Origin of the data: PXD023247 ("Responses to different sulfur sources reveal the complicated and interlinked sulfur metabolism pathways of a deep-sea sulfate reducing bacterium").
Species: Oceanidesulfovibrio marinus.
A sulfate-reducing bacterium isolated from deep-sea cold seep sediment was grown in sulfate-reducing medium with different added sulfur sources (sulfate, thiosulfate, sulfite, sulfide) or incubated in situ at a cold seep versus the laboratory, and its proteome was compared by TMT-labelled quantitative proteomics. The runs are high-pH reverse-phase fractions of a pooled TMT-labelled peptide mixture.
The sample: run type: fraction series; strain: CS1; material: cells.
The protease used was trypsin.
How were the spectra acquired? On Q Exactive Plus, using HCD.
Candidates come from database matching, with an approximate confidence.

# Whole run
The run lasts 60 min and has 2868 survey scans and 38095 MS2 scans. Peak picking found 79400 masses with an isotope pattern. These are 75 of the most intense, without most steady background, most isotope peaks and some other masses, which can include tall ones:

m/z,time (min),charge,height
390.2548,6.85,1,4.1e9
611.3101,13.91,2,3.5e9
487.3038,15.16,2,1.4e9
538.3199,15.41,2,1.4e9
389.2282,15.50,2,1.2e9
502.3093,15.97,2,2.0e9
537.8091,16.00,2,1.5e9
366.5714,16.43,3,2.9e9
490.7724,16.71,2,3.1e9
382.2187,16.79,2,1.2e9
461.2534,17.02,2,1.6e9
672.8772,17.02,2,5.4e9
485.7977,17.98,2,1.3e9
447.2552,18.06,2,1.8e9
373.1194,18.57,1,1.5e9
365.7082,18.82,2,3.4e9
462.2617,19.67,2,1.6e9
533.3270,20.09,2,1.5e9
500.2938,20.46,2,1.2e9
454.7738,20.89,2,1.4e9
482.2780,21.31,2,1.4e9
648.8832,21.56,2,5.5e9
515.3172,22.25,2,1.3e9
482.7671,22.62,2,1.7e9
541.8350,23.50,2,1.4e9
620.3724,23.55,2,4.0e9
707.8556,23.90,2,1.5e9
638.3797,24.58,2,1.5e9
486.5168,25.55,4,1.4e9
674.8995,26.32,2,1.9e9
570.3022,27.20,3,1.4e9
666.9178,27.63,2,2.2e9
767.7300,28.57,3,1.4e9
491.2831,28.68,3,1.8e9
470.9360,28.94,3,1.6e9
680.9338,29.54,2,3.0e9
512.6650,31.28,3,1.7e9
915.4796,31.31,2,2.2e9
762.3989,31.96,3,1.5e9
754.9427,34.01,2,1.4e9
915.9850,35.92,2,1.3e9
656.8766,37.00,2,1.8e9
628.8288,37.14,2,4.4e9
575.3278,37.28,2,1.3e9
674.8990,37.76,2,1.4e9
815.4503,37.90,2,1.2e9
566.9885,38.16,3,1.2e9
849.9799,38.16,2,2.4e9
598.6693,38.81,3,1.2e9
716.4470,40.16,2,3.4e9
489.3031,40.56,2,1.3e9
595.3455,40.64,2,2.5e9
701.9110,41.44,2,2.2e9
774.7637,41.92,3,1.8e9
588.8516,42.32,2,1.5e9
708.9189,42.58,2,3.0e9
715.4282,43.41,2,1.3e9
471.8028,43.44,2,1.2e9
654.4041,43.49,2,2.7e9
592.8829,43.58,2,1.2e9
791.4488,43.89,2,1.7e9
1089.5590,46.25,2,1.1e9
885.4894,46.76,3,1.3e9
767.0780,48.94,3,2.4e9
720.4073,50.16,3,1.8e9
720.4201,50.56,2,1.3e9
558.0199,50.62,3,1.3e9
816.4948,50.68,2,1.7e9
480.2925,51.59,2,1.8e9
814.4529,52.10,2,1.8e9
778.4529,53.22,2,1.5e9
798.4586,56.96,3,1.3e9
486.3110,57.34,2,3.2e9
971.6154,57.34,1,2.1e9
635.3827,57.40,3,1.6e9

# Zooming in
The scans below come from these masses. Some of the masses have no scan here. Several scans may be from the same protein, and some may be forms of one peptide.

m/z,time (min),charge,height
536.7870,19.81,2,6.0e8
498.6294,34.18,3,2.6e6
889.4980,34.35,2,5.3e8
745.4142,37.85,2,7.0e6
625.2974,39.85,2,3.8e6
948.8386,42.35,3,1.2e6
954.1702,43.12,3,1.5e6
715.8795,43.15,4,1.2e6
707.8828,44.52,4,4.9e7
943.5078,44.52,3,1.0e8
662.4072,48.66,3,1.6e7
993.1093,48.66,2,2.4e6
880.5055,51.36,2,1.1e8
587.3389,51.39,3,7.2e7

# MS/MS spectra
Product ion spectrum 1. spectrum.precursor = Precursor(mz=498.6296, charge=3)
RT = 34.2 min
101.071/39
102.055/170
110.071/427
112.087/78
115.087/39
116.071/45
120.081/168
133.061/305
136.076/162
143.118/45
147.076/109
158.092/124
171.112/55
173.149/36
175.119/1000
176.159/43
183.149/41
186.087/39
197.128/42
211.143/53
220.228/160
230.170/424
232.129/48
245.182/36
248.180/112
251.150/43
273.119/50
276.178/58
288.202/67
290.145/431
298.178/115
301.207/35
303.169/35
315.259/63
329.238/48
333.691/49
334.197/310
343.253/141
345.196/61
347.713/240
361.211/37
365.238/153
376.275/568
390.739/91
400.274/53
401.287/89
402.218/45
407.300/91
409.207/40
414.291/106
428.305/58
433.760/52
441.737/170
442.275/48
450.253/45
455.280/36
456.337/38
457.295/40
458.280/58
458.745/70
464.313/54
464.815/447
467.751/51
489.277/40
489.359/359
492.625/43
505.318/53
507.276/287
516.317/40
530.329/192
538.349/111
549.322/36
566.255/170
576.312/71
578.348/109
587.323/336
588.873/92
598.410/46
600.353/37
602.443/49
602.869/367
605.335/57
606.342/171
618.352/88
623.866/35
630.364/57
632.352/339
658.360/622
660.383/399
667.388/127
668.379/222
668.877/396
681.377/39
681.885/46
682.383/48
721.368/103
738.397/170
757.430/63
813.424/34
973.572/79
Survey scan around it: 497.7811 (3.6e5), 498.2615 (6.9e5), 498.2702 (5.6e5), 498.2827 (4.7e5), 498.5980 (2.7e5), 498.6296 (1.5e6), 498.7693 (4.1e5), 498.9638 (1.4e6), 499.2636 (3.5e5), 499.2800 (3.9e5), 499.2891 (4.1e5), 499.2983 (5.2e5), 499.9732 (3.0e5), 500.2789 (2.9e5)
Candidate: [TMT6plex]-ILK[TMT6plex]DFEDR (0.99)
Annotated peaks: 175.119: y1 | 290.145: y2 | 566.255: y4 | 576.312: y7^2 | 343.253: b1 | 456.337: b2 | 407.300: b3^2 | 464.815: b4^2 | 538.349: b5^2 | 602.869: b6^2 | 660.383: b7^2 | 158.092: y1-NH3 | 273.119: y2-NH3 | 315.259: a1 | 492.625: parent-H2O^3 | 102.055: imm(E) | 112.087: imm(R-NH3) | 120.081: imm(F) | 230.170: whole tag

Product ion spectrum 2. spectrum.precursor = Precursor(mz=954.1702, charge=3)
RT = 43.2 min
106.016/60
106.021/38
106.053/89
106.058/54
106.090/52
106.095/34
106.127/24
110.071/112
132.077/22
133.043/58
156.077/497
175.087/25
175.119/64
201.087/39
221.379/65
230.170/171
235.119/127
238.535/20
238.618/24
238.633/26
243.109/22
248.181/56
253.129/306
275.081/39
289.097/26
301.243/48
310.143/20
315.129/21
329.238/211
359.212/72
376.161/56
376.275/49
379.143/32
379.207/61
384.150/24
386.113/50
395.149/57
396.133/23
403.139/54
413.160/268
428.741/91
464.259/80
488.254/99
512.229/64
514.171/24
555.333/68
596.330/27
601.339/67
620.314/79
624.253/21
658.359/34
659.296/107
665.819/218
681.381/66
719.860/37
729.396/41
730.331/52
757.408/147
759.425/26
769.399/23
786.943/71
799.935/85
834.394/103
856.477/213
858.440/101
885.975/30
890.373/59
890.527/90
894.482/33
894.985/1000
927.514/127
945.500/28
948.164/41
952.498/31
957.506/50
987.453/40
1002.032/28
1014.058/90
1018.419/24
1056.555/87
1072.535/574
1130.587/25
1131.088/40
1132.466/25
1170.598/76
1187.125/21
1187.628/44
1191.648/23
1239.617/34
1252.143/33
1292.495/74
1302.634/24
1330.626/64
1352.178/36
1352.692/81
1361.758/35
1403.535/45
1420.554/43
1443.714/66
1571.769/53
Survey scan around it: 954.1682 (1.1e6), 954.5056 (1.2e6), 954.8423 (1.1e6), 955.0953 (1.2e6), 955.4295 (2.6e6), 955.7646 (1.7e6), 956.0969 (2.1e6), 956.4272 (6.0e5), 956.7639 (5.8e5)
Candidate: [TMT6plex]-EELGAEVDPSSGVGIK[TMT6plex]PIC[Carbamidomethyl]AW[Dioxidation]R (0.90)
Annotated peaks: 175.119: y1 | 624.253: y4 | 834.394: y6 | 1191.648: y7 | 596.330: y7^2 | 1361.758: y9 | 681.381: y9^2 | 759.425: y11^2 | 894.985: y14^2 | 952.498: y15^2 | 1002.032: y16^2 | 1130.587: y19^2 | 1187.125: y20^2 | 359.212: b1 | 488.254: b2 | 601.339: b3 | 658.359: b4 | 729.396: b5 | 858.440: b6 | 957.506: b7 | 1072.535: b8 | 1014.058: b16^2 | 376.161: y2-NH3 | 885.975: y14-H2O^2 | 948.164: parent-H2O^3 | 133.043: imm(C(cam)) | 230.170: whole tag | 1131.088: y19^2 isotope | 1187.628: y20^2 isotope

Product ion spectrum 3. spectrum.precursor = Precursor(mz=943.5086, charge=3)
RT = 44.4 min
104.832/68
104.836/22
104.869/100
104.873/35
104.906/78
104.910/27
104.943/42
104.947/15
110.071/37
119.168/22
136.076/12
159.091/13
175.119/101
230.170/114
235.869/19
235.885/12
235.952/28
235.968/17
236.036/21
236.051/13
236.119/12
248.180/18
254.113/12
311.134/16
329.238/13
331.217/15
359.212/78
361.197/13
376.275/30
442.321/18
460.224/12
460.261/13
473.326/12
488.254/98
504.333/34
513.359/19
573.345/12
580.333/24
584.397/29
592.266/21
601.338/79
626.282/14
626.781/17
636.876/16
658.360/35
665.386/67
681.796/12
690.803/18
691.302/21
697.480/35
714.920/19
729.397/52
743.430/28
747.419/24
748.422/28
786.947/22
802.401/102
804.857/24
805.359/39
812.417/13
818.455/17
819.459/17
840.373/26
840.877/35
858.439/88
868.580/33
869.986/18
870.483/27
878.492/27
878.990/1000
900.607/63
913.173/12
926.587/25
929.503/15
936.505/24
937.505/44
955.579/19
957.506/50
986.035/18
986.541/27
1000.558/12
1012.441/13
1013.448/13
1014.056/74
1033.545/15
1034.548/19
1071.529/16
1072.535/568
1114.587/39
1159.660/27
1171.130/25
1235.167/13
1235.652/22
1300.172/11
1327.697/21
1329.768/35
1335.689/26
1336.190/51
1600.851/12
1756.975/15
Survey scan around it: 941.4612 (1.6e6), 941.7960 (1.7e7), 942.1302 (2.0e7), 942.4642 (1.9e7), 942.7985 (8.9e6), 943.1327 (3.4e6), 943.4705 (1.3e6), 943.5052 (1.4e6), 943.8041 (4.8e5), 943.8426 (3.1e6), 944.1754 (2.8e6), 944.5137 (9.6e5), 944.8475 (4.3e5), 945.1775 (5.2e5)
Against scan 2, this peptide measures about 31.98 Da lighter. The peaks in common include that scan's b3, b4, b5, b6, b7, b8, b16^2 and y1. Moved by the same mass, divided by the ion's charge: that scan's y4 to 592.266, y6 to 802.401, y7 to 1159.660, y7^2 to 580.333, y9 to 1329.768.
Candidate: [TMT6plex]-EELGAEVDPSSGVGIK[TMT6plex]PIC[Carbamidomethyl]AWR (0.99)
Annotated peaks: 175.119: y1 | 361.197: y2 | 592.266: y4 | 802.401: y6 | 1159.660: y7 | 580.333: y7^2 | 636.876: y8^2 | 1329.768: y9 | 665.386: y9^2 | 714.920: y10^2 | 743.430: y11^2 | 786.947: y12^2 | 1756.975: y14 | 878.990: y14^2 | 936.505: y15^2 | 986.035: y16^2 | 1114.587: y19^2 | 1171.130: y20^2 | 1235.652: y21^2 | 359.212: b1 | 488.254: b2 | 601.338: b3 | 658.360: b4 | 729.397: b5 | 858.439: b6 | 957.506: b7 | 1072.535: b8 | 1014.056: b16^2 | 1327.697: b21^2 | 869.986: y14-H2O^2 | 870.483: y14-NH3^2 | 331.217: a1 | 460.261: a2 | 573.345: a3 | 937.505: parent-H2O^3 | 159.091: imm(W) | 230.170: whole tag | 986.541: y16^2 isotope

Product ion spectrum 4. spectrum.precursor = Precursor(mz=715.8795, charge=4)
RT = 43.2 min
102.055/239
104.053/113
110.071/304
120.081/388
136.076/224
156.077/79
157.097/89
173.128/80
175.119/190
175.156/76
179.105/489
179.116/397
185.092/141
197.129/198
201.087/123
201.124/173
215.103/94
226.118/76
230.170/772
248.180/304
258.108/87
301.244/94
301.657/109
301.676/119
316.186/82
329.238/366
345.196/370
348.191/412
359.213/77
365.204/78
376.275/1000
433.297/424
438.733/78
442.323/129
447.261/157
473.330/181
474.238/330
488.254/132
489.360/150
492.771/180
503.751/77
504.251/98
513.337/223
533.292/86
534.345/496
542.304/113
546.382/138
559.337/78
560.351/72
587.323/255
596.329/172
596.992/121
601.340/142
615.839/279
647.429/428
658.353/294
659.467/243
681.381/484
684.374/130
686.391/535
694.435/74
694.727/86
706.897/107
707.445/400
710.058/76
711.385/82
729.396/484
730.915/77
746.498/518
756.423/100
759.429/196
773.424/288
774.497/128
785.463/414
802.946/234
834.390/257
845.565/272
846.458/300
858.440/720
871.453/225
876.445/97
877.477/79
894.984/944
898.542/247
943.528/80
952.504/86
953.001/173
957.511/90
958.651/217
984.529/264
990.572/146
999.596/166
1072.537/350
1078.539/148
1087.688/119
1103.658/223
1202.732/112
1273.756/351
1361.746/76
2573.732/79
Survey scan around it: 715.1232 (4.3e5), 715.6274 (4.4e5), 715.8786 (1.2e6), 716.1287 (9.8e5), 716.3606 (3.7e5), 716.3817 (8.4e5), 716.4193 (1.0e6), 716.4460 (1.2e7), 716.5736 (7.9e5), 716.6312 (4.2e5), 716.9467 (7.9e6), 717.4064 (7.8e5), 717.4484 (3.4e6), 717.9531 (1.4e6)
Same neutral mass as scan 2, at another charge and at about the same time. The peaks in common include scan 2's y1, y6, y7^2, y9, y9^2, y11^2, y14^2 and y15^2.
Candidate: [TMT6plex]-EELGAEVDPSSGVGIK[TMT6plex]PIC[Carbamidomethyl]AW[Dioxidation]R (0.85); alternatively other (0.15)
Annotated peaks: 175.119: y1 | 834.390: y6 | 596.329: y7^2 | 1361.746: y9 | 681.381: y9^2 | 730.915: y10^2 | 759.429: y11^2 | 802.946: y12^2 | 846.458: y13^2 | 894.984: y14^2 | 596.992: y14^3 | 952.504: y15^2 | 359.213: b1 | 488.254: b2 | 601.340: b3 | 658.353: b4 | 729.396: b5 | 858.440: b6 | 957.511: b7 | 1072.537: b8 | 258.108: internal GAE | 102.055: imm(E) | 230.170: whole tag | 953.001: y15^2 isotope

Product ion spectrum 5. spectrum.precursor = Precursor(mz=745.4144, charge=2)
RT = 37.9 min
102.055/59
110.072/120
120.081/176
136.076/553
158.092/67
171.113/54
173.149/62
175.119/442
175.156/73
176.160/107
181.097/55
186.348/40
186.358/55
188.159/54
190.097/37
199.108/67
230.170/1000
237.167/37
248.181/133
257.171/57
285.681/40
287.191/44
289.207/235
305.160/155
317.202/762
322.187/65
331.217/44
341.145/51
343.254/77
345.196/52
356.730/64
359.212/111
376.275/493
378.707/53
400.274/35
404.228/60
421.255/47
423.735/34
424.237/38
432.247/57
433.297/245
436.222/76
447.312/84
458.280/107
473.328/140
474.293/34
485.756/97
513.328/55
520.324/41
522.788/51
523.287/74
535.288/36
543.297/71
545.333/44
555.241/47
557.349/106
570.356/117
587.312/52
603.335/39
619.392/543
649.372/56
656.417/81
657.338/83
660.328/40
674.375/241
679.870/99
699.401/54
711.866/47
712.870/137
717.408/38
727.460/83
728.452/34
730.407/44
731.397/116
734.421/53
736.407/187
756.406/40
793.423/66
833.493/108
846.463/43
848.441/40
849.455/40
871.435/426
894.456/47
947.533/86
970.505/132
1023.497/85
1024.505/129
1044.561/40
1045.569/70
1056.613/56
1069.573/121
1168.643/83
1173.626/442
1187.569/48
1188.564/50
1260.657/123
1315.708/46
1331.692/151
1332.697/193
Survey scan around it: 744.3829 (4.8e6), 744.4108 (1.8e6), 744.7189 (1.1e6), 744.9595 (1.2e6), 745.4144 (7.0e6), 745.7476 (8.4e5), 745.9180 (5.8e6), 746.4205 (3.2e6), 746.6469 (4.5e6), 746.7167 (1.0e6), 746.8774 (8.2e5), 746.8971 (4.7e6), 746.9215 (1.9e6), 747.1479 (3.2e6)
Candidate: [TMT6plex]-SPENVDVVVFR (0.99)
Annotated peaks: 175.119: y1 | 322.187: y2 | 421.255: y3 | 520.324: y4 | 619.392: y5 | 734.421: y6 | 833.493: y7 | 947.533: y8 | 1173.626: y10 | 587.312: y10^2 | 317.202: b1 | 543.297: b3 | 657.338: b4 | 756.406: b5 | 871.435: b6 | 970.505: b7 | 1069.573: b8 | 1168.643: b9 | 1315.708: b10 | 158.092: y1-NH3 | 305.160: y2-NH3 | 404.228: y3-NH3 | 289.207: a1 | 736.407: parent-H2O^2 | 341.145: internal PEN | 555.241: internal PENVD | 102.055: imm(E) | 120.081: imm(F) | 230.170: whole tag
Apparently also in the isolation window: [TMT6plex]-LMEQYEYPTFEGHK[TMT6plex]/3 at m/z 744.05, with 376.275: y1 | 474.293: b2 | 570.356: y3 | 603.335: b3 | 699.401: y4 | 731.397: b4 | 846.463: y5 | 894.456: b5 | 1023.497: b6 | 1044.561: y7

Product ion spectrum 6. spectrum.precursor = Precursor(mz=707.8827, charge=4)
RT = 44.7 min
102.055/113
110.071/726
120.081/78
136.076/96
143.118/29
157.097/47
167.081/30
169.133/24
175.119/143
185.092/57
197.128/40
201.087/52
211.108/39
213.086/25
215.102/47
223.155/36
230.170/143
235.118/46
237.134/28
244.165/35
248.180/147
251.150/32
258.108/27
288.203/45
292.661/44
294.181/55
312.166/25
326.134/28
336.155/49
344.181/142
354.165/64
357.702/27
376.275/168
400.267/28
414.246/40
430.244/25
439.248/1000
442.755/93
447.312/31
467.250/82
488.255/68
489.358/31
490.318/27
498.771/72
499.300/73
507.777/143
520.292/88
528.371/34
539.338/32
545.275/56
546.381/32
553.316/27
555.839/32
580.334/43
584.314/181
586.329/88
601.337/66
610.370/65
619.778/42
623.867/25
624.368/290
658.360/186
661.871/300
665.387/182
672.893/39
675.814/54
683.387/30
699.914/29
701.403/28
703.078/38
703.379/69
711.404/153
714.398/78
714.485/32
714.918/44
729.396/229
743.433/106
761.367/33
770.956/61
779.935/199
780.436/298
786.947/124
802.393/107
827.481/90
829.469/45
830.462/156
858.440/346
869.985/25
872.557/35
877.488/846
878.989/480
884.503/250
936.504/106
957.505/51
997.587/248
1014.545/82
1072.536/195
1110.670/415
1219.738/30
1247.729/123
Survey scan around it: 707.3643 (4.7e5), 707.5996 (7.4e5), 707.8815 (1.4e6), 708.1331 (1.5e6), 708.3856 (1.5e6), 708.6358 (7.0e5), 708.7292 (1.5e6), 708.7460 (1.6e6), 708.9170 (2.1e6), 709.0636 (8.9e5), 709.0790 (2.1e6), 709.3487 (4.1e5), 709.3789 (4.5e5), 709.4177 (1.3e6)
Same neutral mass as scan 3, in a different charge state and at about the same time. Recurring here: scan 3's y1, y7^2, y9^2, y10^2, y11^2, y12^2, y14^2 and y15^2.
Candidate: [TMT6plex]-EELGAEVDPSSGVGIK[TMT6plex]PIC[Carbamidomethyl]AWR (0.99)
Annotated peaks: 175.119: y1 | 580.334: y7^2 | 665.387: y9^2 | 714.918: y10^2 | 743.433: y11^2 | 786.947: y12^2 | 830.462: y13^2 | 878.989: y14^2 | 586.329: y14^3 | 936.504: y15^2 | 488.255: b2 | 601.337: b3 | 658.360: b4 | 729.396: b5 | 858.440: b6 | 957.505: b7 | 1072.536: b8 | 869.985: y14-H2O^2 | 701.403: a5 | 703.379: parent-H2O^4 | 258.108: internal GAE | 528.371: internal GIK[TMT6plex] | 102.055: imm(E) | 230.170: whole tag
Apparently also in the isolation window: [TMT6plex]-QNELIGILHPPVPGTPGR/3 at m/z 708.74, with 430.244: y4 | 584.314: y6 | 683.387: y7 | 714.398: b4 | 780.436: y8 | 827.481: b5 | 877.488: y9 | 884.503: b6 | 997.587: b7 | 1014.545: y10 | 1110.670: b8 | 1247.729: b9

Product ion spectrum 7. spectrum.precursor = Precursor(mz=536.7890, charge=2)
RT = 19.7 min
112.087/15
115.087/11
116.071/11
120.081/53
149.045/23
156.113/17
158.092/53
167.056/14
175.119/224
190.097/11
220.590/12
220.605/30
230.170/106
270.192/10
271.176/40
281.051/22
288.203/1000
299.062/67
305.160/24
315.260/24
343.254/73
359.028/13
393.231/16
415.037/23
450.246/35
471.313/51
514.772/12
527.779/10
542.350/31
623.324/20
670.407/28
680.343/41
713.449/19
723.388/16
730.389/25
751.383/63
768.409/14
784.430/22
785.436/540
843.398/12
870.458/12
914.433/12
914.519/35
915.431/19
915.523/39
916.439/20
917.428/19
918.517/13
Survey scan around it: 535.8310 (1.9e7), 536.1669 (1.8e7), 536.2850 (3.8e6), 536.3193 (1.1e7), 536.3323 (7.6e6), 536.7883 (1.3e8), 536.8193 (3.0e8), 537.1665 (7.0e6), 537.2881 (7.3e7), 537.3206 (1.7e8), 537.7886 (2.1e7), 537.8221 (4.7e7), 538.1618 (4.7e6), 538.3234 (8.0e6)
Candidate: [TMT6plex]-YTEGAFR (0.90)
Annotated peaks: 175.119: y1 | 450.246: y4 | 393.231: b1 | 623.324: b3 | 680.343: b4 | 751.383: b5 | 158.092: y1-NH3 | 305.160: y2-NH3 | 723.388: a5 | 527.779: parent-H2O^2 | 112.087: imm(R-NH3) | 120.081: imm(F) | 230.170: whole tag

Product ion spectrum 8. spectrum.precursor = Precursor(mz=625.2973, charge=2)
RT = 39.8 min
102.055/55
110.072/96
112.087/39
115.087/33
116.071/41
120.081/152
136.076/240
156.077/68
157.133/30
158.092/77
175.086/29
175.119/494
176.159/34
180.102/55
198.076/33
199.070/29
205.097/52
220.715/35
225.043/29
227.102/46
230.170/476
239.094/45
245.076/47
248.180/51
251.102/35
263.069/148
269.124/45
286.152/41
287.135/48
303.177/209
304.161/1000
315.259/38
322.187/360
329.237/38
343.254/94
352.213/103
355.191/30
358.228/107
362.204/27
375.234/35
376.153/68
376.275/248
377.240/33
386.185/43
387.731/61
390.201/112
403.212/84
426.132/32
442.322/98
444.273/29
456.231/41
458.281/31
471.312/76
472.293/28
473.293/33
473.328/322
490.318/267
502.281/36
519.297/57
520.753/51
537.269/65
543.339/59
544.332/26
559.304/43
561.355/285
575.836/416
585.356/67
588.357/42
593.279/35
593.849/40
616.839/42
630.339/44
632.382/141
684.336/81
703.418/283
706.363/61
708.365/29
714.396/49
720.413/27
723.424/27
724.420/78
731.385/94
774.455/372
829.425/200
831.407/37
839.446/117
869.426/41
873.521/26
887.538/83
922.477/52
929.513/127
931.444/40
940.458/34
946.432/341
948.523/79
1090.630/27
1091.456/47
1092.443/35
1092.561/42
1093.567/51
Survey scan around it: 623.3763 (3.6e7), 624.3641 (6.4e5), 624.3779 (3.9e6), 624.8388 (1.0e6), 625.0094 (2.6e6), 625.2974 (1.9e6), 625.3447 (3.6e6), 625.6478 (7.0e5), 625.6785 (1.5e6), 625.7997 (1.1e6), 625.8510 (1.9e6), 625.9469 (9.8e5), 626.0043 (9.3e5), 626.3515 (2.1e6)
Candidate: [TMT6plex]-C[Carbamidomethyl]FFFDER (0.99)
Annotated peaks: 175.119: y1 | 304.161: y2 | 390.201: b1 | 537.269: b2 | 684.336: b3 | 831.407: b4 | 946.432: b5 | 158.092: y1-NH3 | 286.152: y2-H2O | 287.135: y2-NH3 | 362.204: a1 | 102.055: imm(E) | 112.087: imm(R-NH3) | 120.081: imm(F) | 230.170: whole tag
Apparently also in the isolation window: [TMT6plex]-STTLAAIM[Oxidation]DYANK[TMT6plex]/3 at m/z 625.01, with 376.275: y1 | 490.318: y2 | 519.297: b3 | 561.355: y3 | 632.382: b4 | 703.418: b5 | 724.420: y4 | 774.455: b6 | 839.446: y5 | 887.538: b7

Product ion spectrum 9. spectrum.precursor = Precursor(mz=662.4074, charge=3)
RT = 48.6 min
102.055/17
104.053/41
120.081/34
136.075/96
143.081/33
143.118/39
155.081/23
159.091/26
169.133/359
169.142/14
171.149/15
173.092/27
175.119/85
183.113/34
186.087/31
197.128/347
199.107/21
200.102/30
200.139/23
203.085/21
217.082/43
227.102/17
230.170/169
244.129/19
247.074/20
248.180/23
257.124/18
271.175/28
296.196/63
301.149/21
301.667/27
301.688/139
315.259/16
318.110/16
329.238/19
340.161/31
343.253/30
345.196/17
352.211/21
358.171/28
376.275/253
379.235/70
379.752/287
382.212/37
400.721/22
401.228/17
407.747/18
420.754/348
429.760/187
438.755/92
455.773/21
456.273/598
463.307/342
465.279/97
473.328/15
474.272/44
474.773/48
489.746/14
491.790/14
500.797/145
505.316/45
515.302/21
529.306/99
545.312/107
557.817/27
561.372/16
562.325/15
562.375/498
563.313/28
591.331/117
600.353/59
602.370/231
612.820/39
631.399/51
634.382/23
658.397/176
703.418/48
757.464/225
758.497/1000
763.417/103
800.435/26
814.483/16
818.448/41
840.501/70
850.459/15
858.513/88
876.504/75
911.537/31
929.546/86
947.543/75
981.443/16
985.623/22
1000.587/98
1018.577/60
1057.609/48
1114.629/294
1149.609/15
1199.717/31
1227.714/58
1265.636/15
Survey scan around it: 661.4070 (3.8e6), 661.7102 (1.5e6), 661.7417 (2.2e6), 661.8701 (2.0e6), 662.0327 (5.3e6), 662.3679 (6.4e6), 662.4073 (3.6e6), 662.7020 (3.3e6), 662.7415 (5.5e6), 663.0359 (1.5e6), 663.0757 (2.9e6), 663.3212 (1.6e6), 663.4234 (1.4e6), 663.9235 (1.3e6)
Candidate: [TMT6plex]-TVDIVTAAGGIPVVSK[TMT6plex] (0.99)
Annotated peaks: 376.275: y1 | 463.307: y2 | 562.375: y3 | 758.497: y5 | 379.752: y5^2 | 985.623: y8 | 545.312: b3 | 658.397: b4 | 757.464: b5 | 858.513: b6 | 929.546: b7 | 1000.587: b8 | 1057.609: b9 | 1114.629: b10 | 1227.714: b11 | 840.501: b6-H2O | 911.537: b7-H2O | 1199.717: a11 | 143.081: internal AA | 155.081: internal TA-H2O | 169.133: internal PV-CO | 173.092: internal TA | 186.087: internal AGG | 197.128: internal PV | 200.102: internal AAG | 244.129: internal TAA | 257.124: internal AAGG | 296.196: internal PVV | 301.149: internal TAAG | 230.170: whole tag

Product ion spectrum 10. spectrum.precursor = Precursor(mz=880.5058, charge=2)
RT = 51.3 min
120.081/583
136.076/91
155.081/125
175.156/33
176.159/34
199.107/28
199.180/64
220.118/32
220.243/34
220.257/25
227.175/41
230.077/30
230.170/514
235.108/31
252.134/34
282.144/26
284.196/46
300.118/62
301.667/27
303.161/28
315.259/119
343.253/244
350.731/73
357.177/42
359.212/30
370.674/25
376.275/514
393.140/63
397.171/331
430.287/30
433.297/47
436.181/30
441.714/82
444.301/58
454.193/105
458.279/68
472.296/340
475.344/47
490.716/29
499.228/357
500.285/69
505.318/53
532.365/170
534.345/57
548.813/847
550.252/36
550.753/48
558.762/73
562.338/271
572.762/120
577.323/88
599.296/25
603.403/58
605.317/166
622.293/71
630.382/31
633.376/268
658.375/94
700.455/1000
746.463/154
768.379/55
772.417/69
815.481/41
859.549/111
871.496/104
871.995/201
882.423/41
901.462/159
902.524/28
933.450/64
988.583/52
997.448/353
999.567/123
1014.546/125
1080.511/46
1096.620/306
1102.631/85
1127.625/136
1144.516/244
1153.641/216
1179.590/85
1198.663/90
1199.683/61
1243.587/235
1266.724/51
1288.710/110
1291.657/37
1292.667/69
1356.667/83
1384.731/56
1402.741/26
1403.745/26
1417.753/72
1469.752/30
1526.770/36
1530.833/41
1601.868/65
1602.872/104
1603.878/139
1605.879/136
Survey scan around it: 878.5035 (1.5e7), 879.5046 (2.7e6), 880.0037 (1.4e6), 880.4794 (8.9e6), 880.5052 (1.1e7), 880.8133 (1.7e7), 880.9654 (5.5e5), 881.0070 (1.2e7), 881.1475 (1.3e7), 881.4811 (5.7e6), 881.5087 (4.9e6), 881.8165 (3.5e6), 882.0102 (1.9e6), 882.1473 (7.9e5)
Candidate: [TMT6plex]-LEWNELLAGEK[TMT6plex] (0.99)
Annotated peaks: 376.275: y1 | 505.318: y2 | 562.338: y3 | 633.376: y4 | 746.463: y5 | 859.549: y6 | 988.583: y7 | 1102.631: y8 | 1288.710: y9 | 1417.753: y10 | 343.253: b1 | 472.296: b2 | 658.375: b3 | 772.417: b4 | 901.462: b5 | 1014.546: b6 | 1127.625: b7 | 1198.663: b8 | 1384.731: b10 | 315.259: a1 | 444.301: a2 | 630.382: a3 | 871.496: parent-H2O^2 | 871.995: parent-NH3^2 | 357.177: internal NEL | 230.170: whole tag

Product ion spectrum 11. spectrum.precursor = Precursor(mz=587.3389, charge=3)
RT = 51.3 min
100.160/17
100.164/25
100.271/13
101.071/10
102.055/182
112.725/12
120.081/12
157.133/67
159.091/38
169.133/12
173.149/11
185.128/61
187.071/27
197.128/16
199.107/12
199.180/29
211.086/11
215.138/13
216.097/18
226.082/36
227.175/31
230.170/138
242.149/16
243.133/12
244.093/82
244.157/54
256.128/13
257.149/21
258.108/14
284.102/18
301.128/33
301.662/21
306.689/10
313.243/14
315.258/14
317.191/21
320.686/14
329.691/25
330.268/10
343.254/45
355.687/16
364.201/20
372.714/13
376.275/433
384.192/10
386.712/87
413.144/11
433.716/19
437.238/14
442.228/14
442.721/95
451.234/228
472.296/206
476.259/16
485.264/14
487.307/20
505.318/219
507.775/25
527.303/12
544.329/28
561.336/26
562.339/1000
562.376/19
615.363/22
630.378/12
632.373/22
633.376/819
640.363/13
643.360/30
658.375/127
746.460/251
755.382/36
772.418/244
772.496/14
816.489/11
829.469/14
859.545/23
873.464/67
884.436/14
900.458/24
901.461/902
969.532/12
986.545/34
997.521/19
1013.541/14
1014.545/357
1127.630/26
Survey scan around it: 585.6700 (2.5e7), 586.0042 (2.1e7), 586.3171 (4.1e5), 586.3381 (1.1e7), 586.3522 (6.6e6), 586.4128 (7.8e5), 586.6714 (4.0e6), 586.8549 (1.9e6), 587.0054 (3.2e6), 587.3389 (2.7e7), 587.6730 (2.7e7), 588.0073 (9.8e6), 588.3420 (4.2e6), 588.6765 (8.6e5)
The same neutral mass as scan 10, at another charge and at about the same time. The peaks in common include that scan's b6, b7, y1, y2, y3, y4, y5 and y6.
Candidate: [TMT6plex]-LEWNELLAGEK[TMT6plex] (0.99)
Annotated peaks: 376.275: y1 | 505.318: y2 | 562.339: y3 | 633.376: y4 | 317.191: y4^2 | 746.460: y5 | 859.545: y6 | 343.254: b1 | 472.296: b2 | 658.375: b3 | 772.418: b4 | 901.461: b5 | 1014.545: b6 | 1127.630: b7 | 487.307: y2-H2O | 244.157: y2-H2O^2 | 544.329: y3-H2O | 615.363: y4-H2O | 640.363: b3-H2O | 884.436: b5-NH3 | 997.521: b6-NH3 | 315.258: a1 | 630.378: a3 | 873.464: a5 | 986.545: a6 | 157.133: internal LA-CO | 185.128: internal LA | 187.071: internal GE | 199.180: internal LL-CO | 215.138: internal EL-CO | 216.097: internal NE-CO | 226.082: internal NE-H2O | 227.175: internal LL | 242.149: internal LAG | 243.133: internal EL | 244.093: internal NE | 258.108: internal AGE | 301.128: internal WN | 102.055: imm(E) | 159.091: imm(W) | 230.170: whole tag

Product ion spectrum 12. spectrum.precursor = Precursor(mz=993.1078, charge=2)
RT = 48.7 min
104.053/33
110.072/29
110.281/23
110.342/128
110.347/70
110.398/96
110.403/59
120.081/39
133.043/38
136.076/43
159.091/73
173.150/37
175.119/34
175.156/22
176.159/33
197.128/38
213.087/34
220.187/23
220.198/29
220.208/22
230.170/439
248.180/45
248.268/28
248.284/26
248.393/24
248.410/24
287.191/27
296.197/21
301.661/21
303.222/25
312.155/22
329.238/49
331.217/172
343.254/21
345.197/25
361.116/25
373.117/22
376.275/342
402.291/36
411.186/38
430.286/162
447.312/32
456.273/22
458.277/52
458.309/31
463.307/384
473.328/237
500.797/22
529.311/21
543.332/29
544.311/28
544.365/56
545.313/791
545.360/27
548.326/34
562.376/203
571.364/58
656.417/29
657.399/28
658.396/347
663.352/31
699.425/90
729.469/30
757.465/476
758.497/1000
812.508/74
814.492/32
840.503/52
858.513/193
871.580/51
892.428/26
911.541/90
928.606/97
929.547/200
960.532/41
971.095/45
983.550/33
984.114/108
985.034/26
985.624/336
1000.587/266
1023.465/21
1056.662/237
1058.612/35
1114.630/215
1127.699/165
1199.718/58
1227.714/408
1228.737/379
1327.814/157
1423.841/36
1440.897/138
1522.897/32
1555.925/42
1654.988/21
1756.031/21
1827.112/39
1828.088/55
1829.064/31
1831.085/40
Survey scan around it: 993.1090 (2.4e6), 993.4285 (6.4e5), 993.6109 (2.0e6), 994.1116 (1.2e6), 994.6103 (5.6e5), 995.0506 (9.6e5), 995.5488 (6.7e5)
The same neutral mass as scan 9, at another charge and at about the same time. The peaks in common include that scan's b8, b10, b11, y1, y2, y3, y5 and y8.
Candidate: [TMT6plex]-TVDIVTAAGGIPVVSK[TMT6plex] (0.99)
Annotated peaks: 376.275: y1 | 463.307: y2 | 562.376: y3 | 758.497: y5 | 871.580: y6 | 928.606: y7 | 985.624: y8 | 1056.662: y9 | 1127.699: y10 | 1228.737: y11 | 1327.814: y12 | 1440.897: y13 | 1555.925: y14 | 1654.988: y15 | 331.217: b1 | 430.286: b2 | 545.313: b3 | 658.396: b4 | 757.465: b5 | 858.513: b6 | 929.547: b7 | 1000.587: b8 | 1114.630: b10 | 1227.714: b11 | 1423.841: b13 | 1522.897: b14 | 544.365: y3-H2O | 840.503: b6-H2O | 911.541: b7-H2O | 303.222: a1 | 402.291: a2 | 729.469: a5 | 1199.718: a11 | 197.128: internal PV | 296.197: internal PVV | 230.170: whole tag

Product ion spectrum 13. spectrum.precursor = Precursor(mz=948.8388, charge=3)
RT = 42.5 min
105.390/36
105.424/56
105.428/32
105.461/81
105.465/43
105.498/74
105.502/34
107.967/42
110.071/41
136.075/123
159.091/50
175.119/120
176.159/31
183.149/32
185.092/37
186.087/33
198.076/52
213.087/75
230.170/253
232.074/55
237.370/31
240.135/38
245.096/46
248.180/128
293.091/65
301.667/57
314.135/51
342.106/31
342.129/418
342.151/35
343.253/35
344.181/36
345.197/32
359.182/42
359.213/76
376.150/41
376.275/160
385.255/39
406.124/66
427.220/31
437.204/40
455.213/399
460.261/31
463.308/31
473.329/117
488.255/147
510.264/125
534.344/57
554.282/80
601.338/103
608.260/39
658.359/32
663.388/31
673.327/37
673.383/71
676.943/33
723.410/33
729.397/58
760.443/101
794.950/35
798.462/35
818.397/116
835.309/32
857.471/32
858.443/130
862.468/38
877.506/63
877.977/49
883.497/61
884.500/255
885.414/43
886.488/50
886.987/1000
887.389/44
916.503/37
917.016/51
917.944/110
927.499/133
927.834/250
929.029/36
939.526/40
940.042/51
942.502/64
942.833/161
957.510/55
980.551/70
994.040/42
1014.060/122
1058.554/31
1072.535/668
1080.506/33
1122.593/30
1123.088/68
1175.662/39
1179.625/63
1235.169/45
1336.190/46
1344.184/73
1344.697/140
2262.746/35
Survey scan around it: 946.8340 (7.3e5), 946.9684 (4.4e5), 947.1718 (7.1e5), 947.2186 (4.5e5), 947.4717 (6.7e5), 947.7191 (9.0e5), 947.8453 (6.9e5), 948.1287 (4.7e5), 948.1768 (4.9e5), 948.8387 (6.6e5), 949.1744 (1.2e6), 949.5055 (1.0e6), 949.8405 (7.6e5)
Against scan 3, the neutral mass is about 15.99 Da heavier. Shared peaks include scan 3's b3, b4, b5, b6, b7, b8, b16^2 and y1. Moved by the same mass, divided by the ion's charge: scan 3's y4 to 608.260, y6 to 818.397, y7 to 1175.662, y9^2 to 673.383, y12^2 to 794.950.
Candidate: [TMT6plex]-EELGAEVDPSSGVGIK[TMT6plex]PIC[Carbamidomethyl]AW[Oxidation]R (0.75); alternatively other (0.25)
Annotated peaks: 175.119: y1 | 608.260: y4 | 818.397: y6 | 1175.662: y7 | 673.383: y9^2 | 794.950: y12^2 | 886.987: y14^2 | 994.040: y16^2 | 1058.554: y17^2 | 1122.593: y19^2 | 359.213: b1 | 488.255: b2 | 601.338: b3 | 658.359: b4 | 729.397: b5 | 858.443: b6 | 957.510: b7 | 1072.535: b8 | 1014.060: b16^2 | 359.182: y2-H2O | 877.977: y14-H2O^2 | 460.261: a2 | 942.833: parent-H2O^3 | 159.091: imm(W) | 230.170: whole tag | 1123.088: y19^2 isotope

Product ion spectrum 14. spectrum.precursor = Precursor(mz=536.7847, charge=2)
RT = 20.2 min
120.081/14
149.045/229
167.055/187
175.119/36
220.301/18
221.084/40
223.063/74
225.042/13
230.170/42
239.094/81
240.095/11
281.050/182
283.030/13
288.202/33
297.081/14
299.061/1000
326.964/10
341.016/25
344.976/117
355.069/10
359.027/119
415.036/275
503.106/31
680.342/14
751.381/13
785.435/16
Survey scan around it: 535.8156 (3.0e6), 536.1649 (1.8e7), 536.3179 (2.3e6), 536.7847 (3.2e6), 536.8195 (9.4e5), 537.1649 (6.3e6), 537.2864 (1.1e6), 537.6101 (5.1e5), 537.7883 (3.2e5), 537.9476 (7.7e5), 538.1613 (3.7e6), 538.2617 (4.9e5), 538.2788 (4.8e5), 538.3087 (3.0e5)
Same precursor as scan 7. The peaks in common include scan 7's b4, b5 and y1.
Candidate: [TMT6plex]-YTEGAFR (0.90)
Annotated peaks: 175.119: y1 | 680.342: b4 | 751.381: b5 | 120.081: imm(F) | 230.170: whole tag

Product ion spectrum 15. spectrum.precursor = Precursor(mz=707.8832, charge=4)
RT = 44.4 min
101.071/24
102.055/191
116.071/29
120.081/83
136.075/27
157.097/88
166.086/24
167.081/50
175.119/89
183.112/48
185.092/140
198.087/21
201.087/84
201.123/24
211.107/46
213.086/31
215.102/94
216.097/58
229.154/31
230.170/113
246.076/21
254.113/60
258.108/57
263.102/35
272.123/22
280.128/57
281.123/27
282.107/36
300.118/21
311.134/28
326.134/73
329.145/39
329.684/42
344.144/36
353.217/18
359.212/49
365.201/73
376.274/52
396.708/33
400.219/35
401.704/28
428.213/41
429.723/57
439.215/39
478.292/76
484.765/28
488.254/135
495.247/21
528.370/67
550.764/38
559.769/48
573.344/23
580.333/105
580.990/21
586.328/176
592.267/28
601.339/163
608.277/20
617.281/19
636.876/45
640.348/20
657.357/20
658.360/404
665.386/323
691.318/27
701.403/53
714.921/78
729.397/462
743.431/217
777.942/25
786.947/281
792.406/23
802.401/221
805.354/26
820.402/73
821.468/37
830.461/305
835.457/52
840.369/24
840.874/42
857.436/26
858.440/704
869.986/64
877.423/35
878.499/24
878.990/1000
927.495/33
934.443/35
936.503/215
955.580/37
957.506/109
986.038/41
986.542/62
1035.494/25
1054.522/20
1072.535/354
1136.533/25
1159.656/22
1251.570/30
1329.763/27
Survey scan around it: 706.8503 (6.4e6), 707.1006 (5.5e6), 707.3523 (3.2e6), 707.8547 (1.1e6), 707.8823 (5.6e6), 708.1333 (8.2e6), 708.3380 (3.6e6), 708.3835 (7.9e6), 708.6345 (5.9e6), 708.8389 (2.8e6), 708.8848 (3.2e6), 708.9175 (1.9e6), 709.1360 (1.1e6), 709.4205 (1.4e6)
The same neutral mass as scan 3, in a different charge state and at about the same time. The peaks in common include scan 3's y9, y9^2, y10^2, y11^2, y12^2, y14^2, y15^2 and y16^2.
Candidate: [TMT6plex]-EELGAEVDPSSGVGIK[TMT6plex]PIC[Carbamidomethyl]AWR (0.99)
Annotated peaks: 175.119: y1 | 592.267: y4 | 802.401: y6 | 401.704: y6^2 | 1159.656: y7 | 580.333: y7^2 | 636.876: y8^2 | 1329.763: y9 | 665.386: y9^2 | 714.921: y10^2 | 743.431: y11^2 | 786.947: y12^2 | 830.461: y13^2 | 878.990: y14^2 | 586.328: y14^3 | 936.503: y15^2 | 986.038: y16^2 | 359.212: b1 | 488.254: b2 | 601.339: b3 | 658.360: b4 | 729.397: b5 | 858.440: b6 | 957.506: b7 | 1072.535: b8 | 777.942: y12-H2O^2 | 869.986: y14-H2O^2 | 927.495: y15-H2O^2 | 640.348: b4-H2O | 1054.522: b8-H2O | 573.344: a3 | 701.403: a5 | 157.097: internal GV | 167.081: internal PS-H2O | 185.092: internal PS | 201.087: internal AE | 213.086: internal DP | 215.102: internal VD | 254.113: internal PSS-H2O | 258.108: internal GAE | 272.123: internal PSS | 282.107: internal DPS-H2O | 300.118: internal DPS | 326.134: internal EVD-H2O | 329.145: internal PSSG | 344.144: internal EVD | 428.213: internal PSSGV | 528.370: internal GIK[TMT6plex] | 102.055: imm(E) | 230.170: whole tag | 986.542: y16^2 isotope

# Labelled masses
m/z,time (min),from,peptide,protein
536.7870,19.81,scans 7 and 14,[TMT6plex]-YTEGAFR,isocitrate dehydrogenase (NADP(+)) (A0ABX6NFC1)
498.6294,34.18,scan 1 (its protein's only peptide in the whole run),[TMT6plex]-ILK[TMT6plex]DFEDR,NUDIX hydrolase (A0ABX6NBT5) (rests on one peptide)
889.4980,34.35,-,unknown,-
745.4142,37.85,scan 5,[TMT6plex]-SPENVDVVVFR,isocitrate dehydrogenase (NADP(+)) (A0ABX6NFC1)
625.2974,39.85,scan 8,[TMT6plex]-C[Carbamidomethyl]FFFDER,Phosphomannomutase (A0ABX6NGN1)
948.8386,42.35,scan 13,[TMT6plex]-EELGAEVDPSSGVGIK[TMT6plex]PIC[Carbamidomethyl]AW[Oxidation]R (uncertain),"isocitrate dehydrogenase (NADP(+)) (A0ABX6NFC1), if the peptide is right"
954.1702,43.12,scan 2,[TMT6plex]-EELGAEVDPSSGVGIK[TMT6plex]PIC[Carbamidomethyl]AW[Dioxidation]R,isocitrate dehydrogenase (NADP(+)) (A0ABX6NFC1)
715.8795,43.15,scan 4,[TMT6plex]-EELGAEVDPSSGVGIK[TMT6plex]PIC[Carbamidomethyl]AW[Dioxidation]R,isocitrate dehydrogenase (NADP(+)) (A0ABX6NFC1)
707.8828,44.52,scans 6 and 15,[TMT6plex]-EELGAEVDPSSGVGIK[TMT6plex]PIC[Carbamidomethyl]AWR,isocitrate dehydrogenase (NADP(+)) (A0ABX6NFC1)
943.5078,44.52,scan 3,[TMT6plex]-EELGAEVDPSSGVGIK[TMT6plex]PIC[Carbamidomethyl]AWR,isocitrate dehydrogenase (NADP(+)) (A0ABX6NFC1)
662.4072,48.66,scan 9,[TMT6plex]-TVDIVTAAGGIPVVSK[TMT6plex],Phosphomannomutase (A0ABX6NGN1)
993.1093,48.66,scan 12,[TMT6plex]-TVDIVTAAGGIPVVSK[TMT6plex],Phosphomannomutase (A0ABX6NGN1)
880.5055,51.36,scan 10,[TMT6plex]-LEWNELLAGEK[TMT6plex],isocitrate dehydrogenase (NADP(+)) (A0ABX6NFC1)
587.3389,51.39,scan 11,[TMT6plex]-LEWNELLAGEK[TMT6plex],isocitrate dehydrogenase (NADP(+)) (A0ABX6NFC1)

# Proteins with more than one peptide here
- Scans 2, 3, 4, 5, 6, 7, 10, 11, 14 and 15: 4 peptides of isocitrate dehydrogenase (NADP(+)) (E8L03_10170, A0ABX6NFC1). These scans cover residues 39-49, 117-127, 155-176 and 207-213 of its 382 residues. Scan 13 may belong here too.
- Scans 8, 9 and 12: 2 peptides of Phosphomannomutase (E8L03_12980, A0ABX6NGN1). These scans cover residues 241-247 and 283-298 of its 450 residues.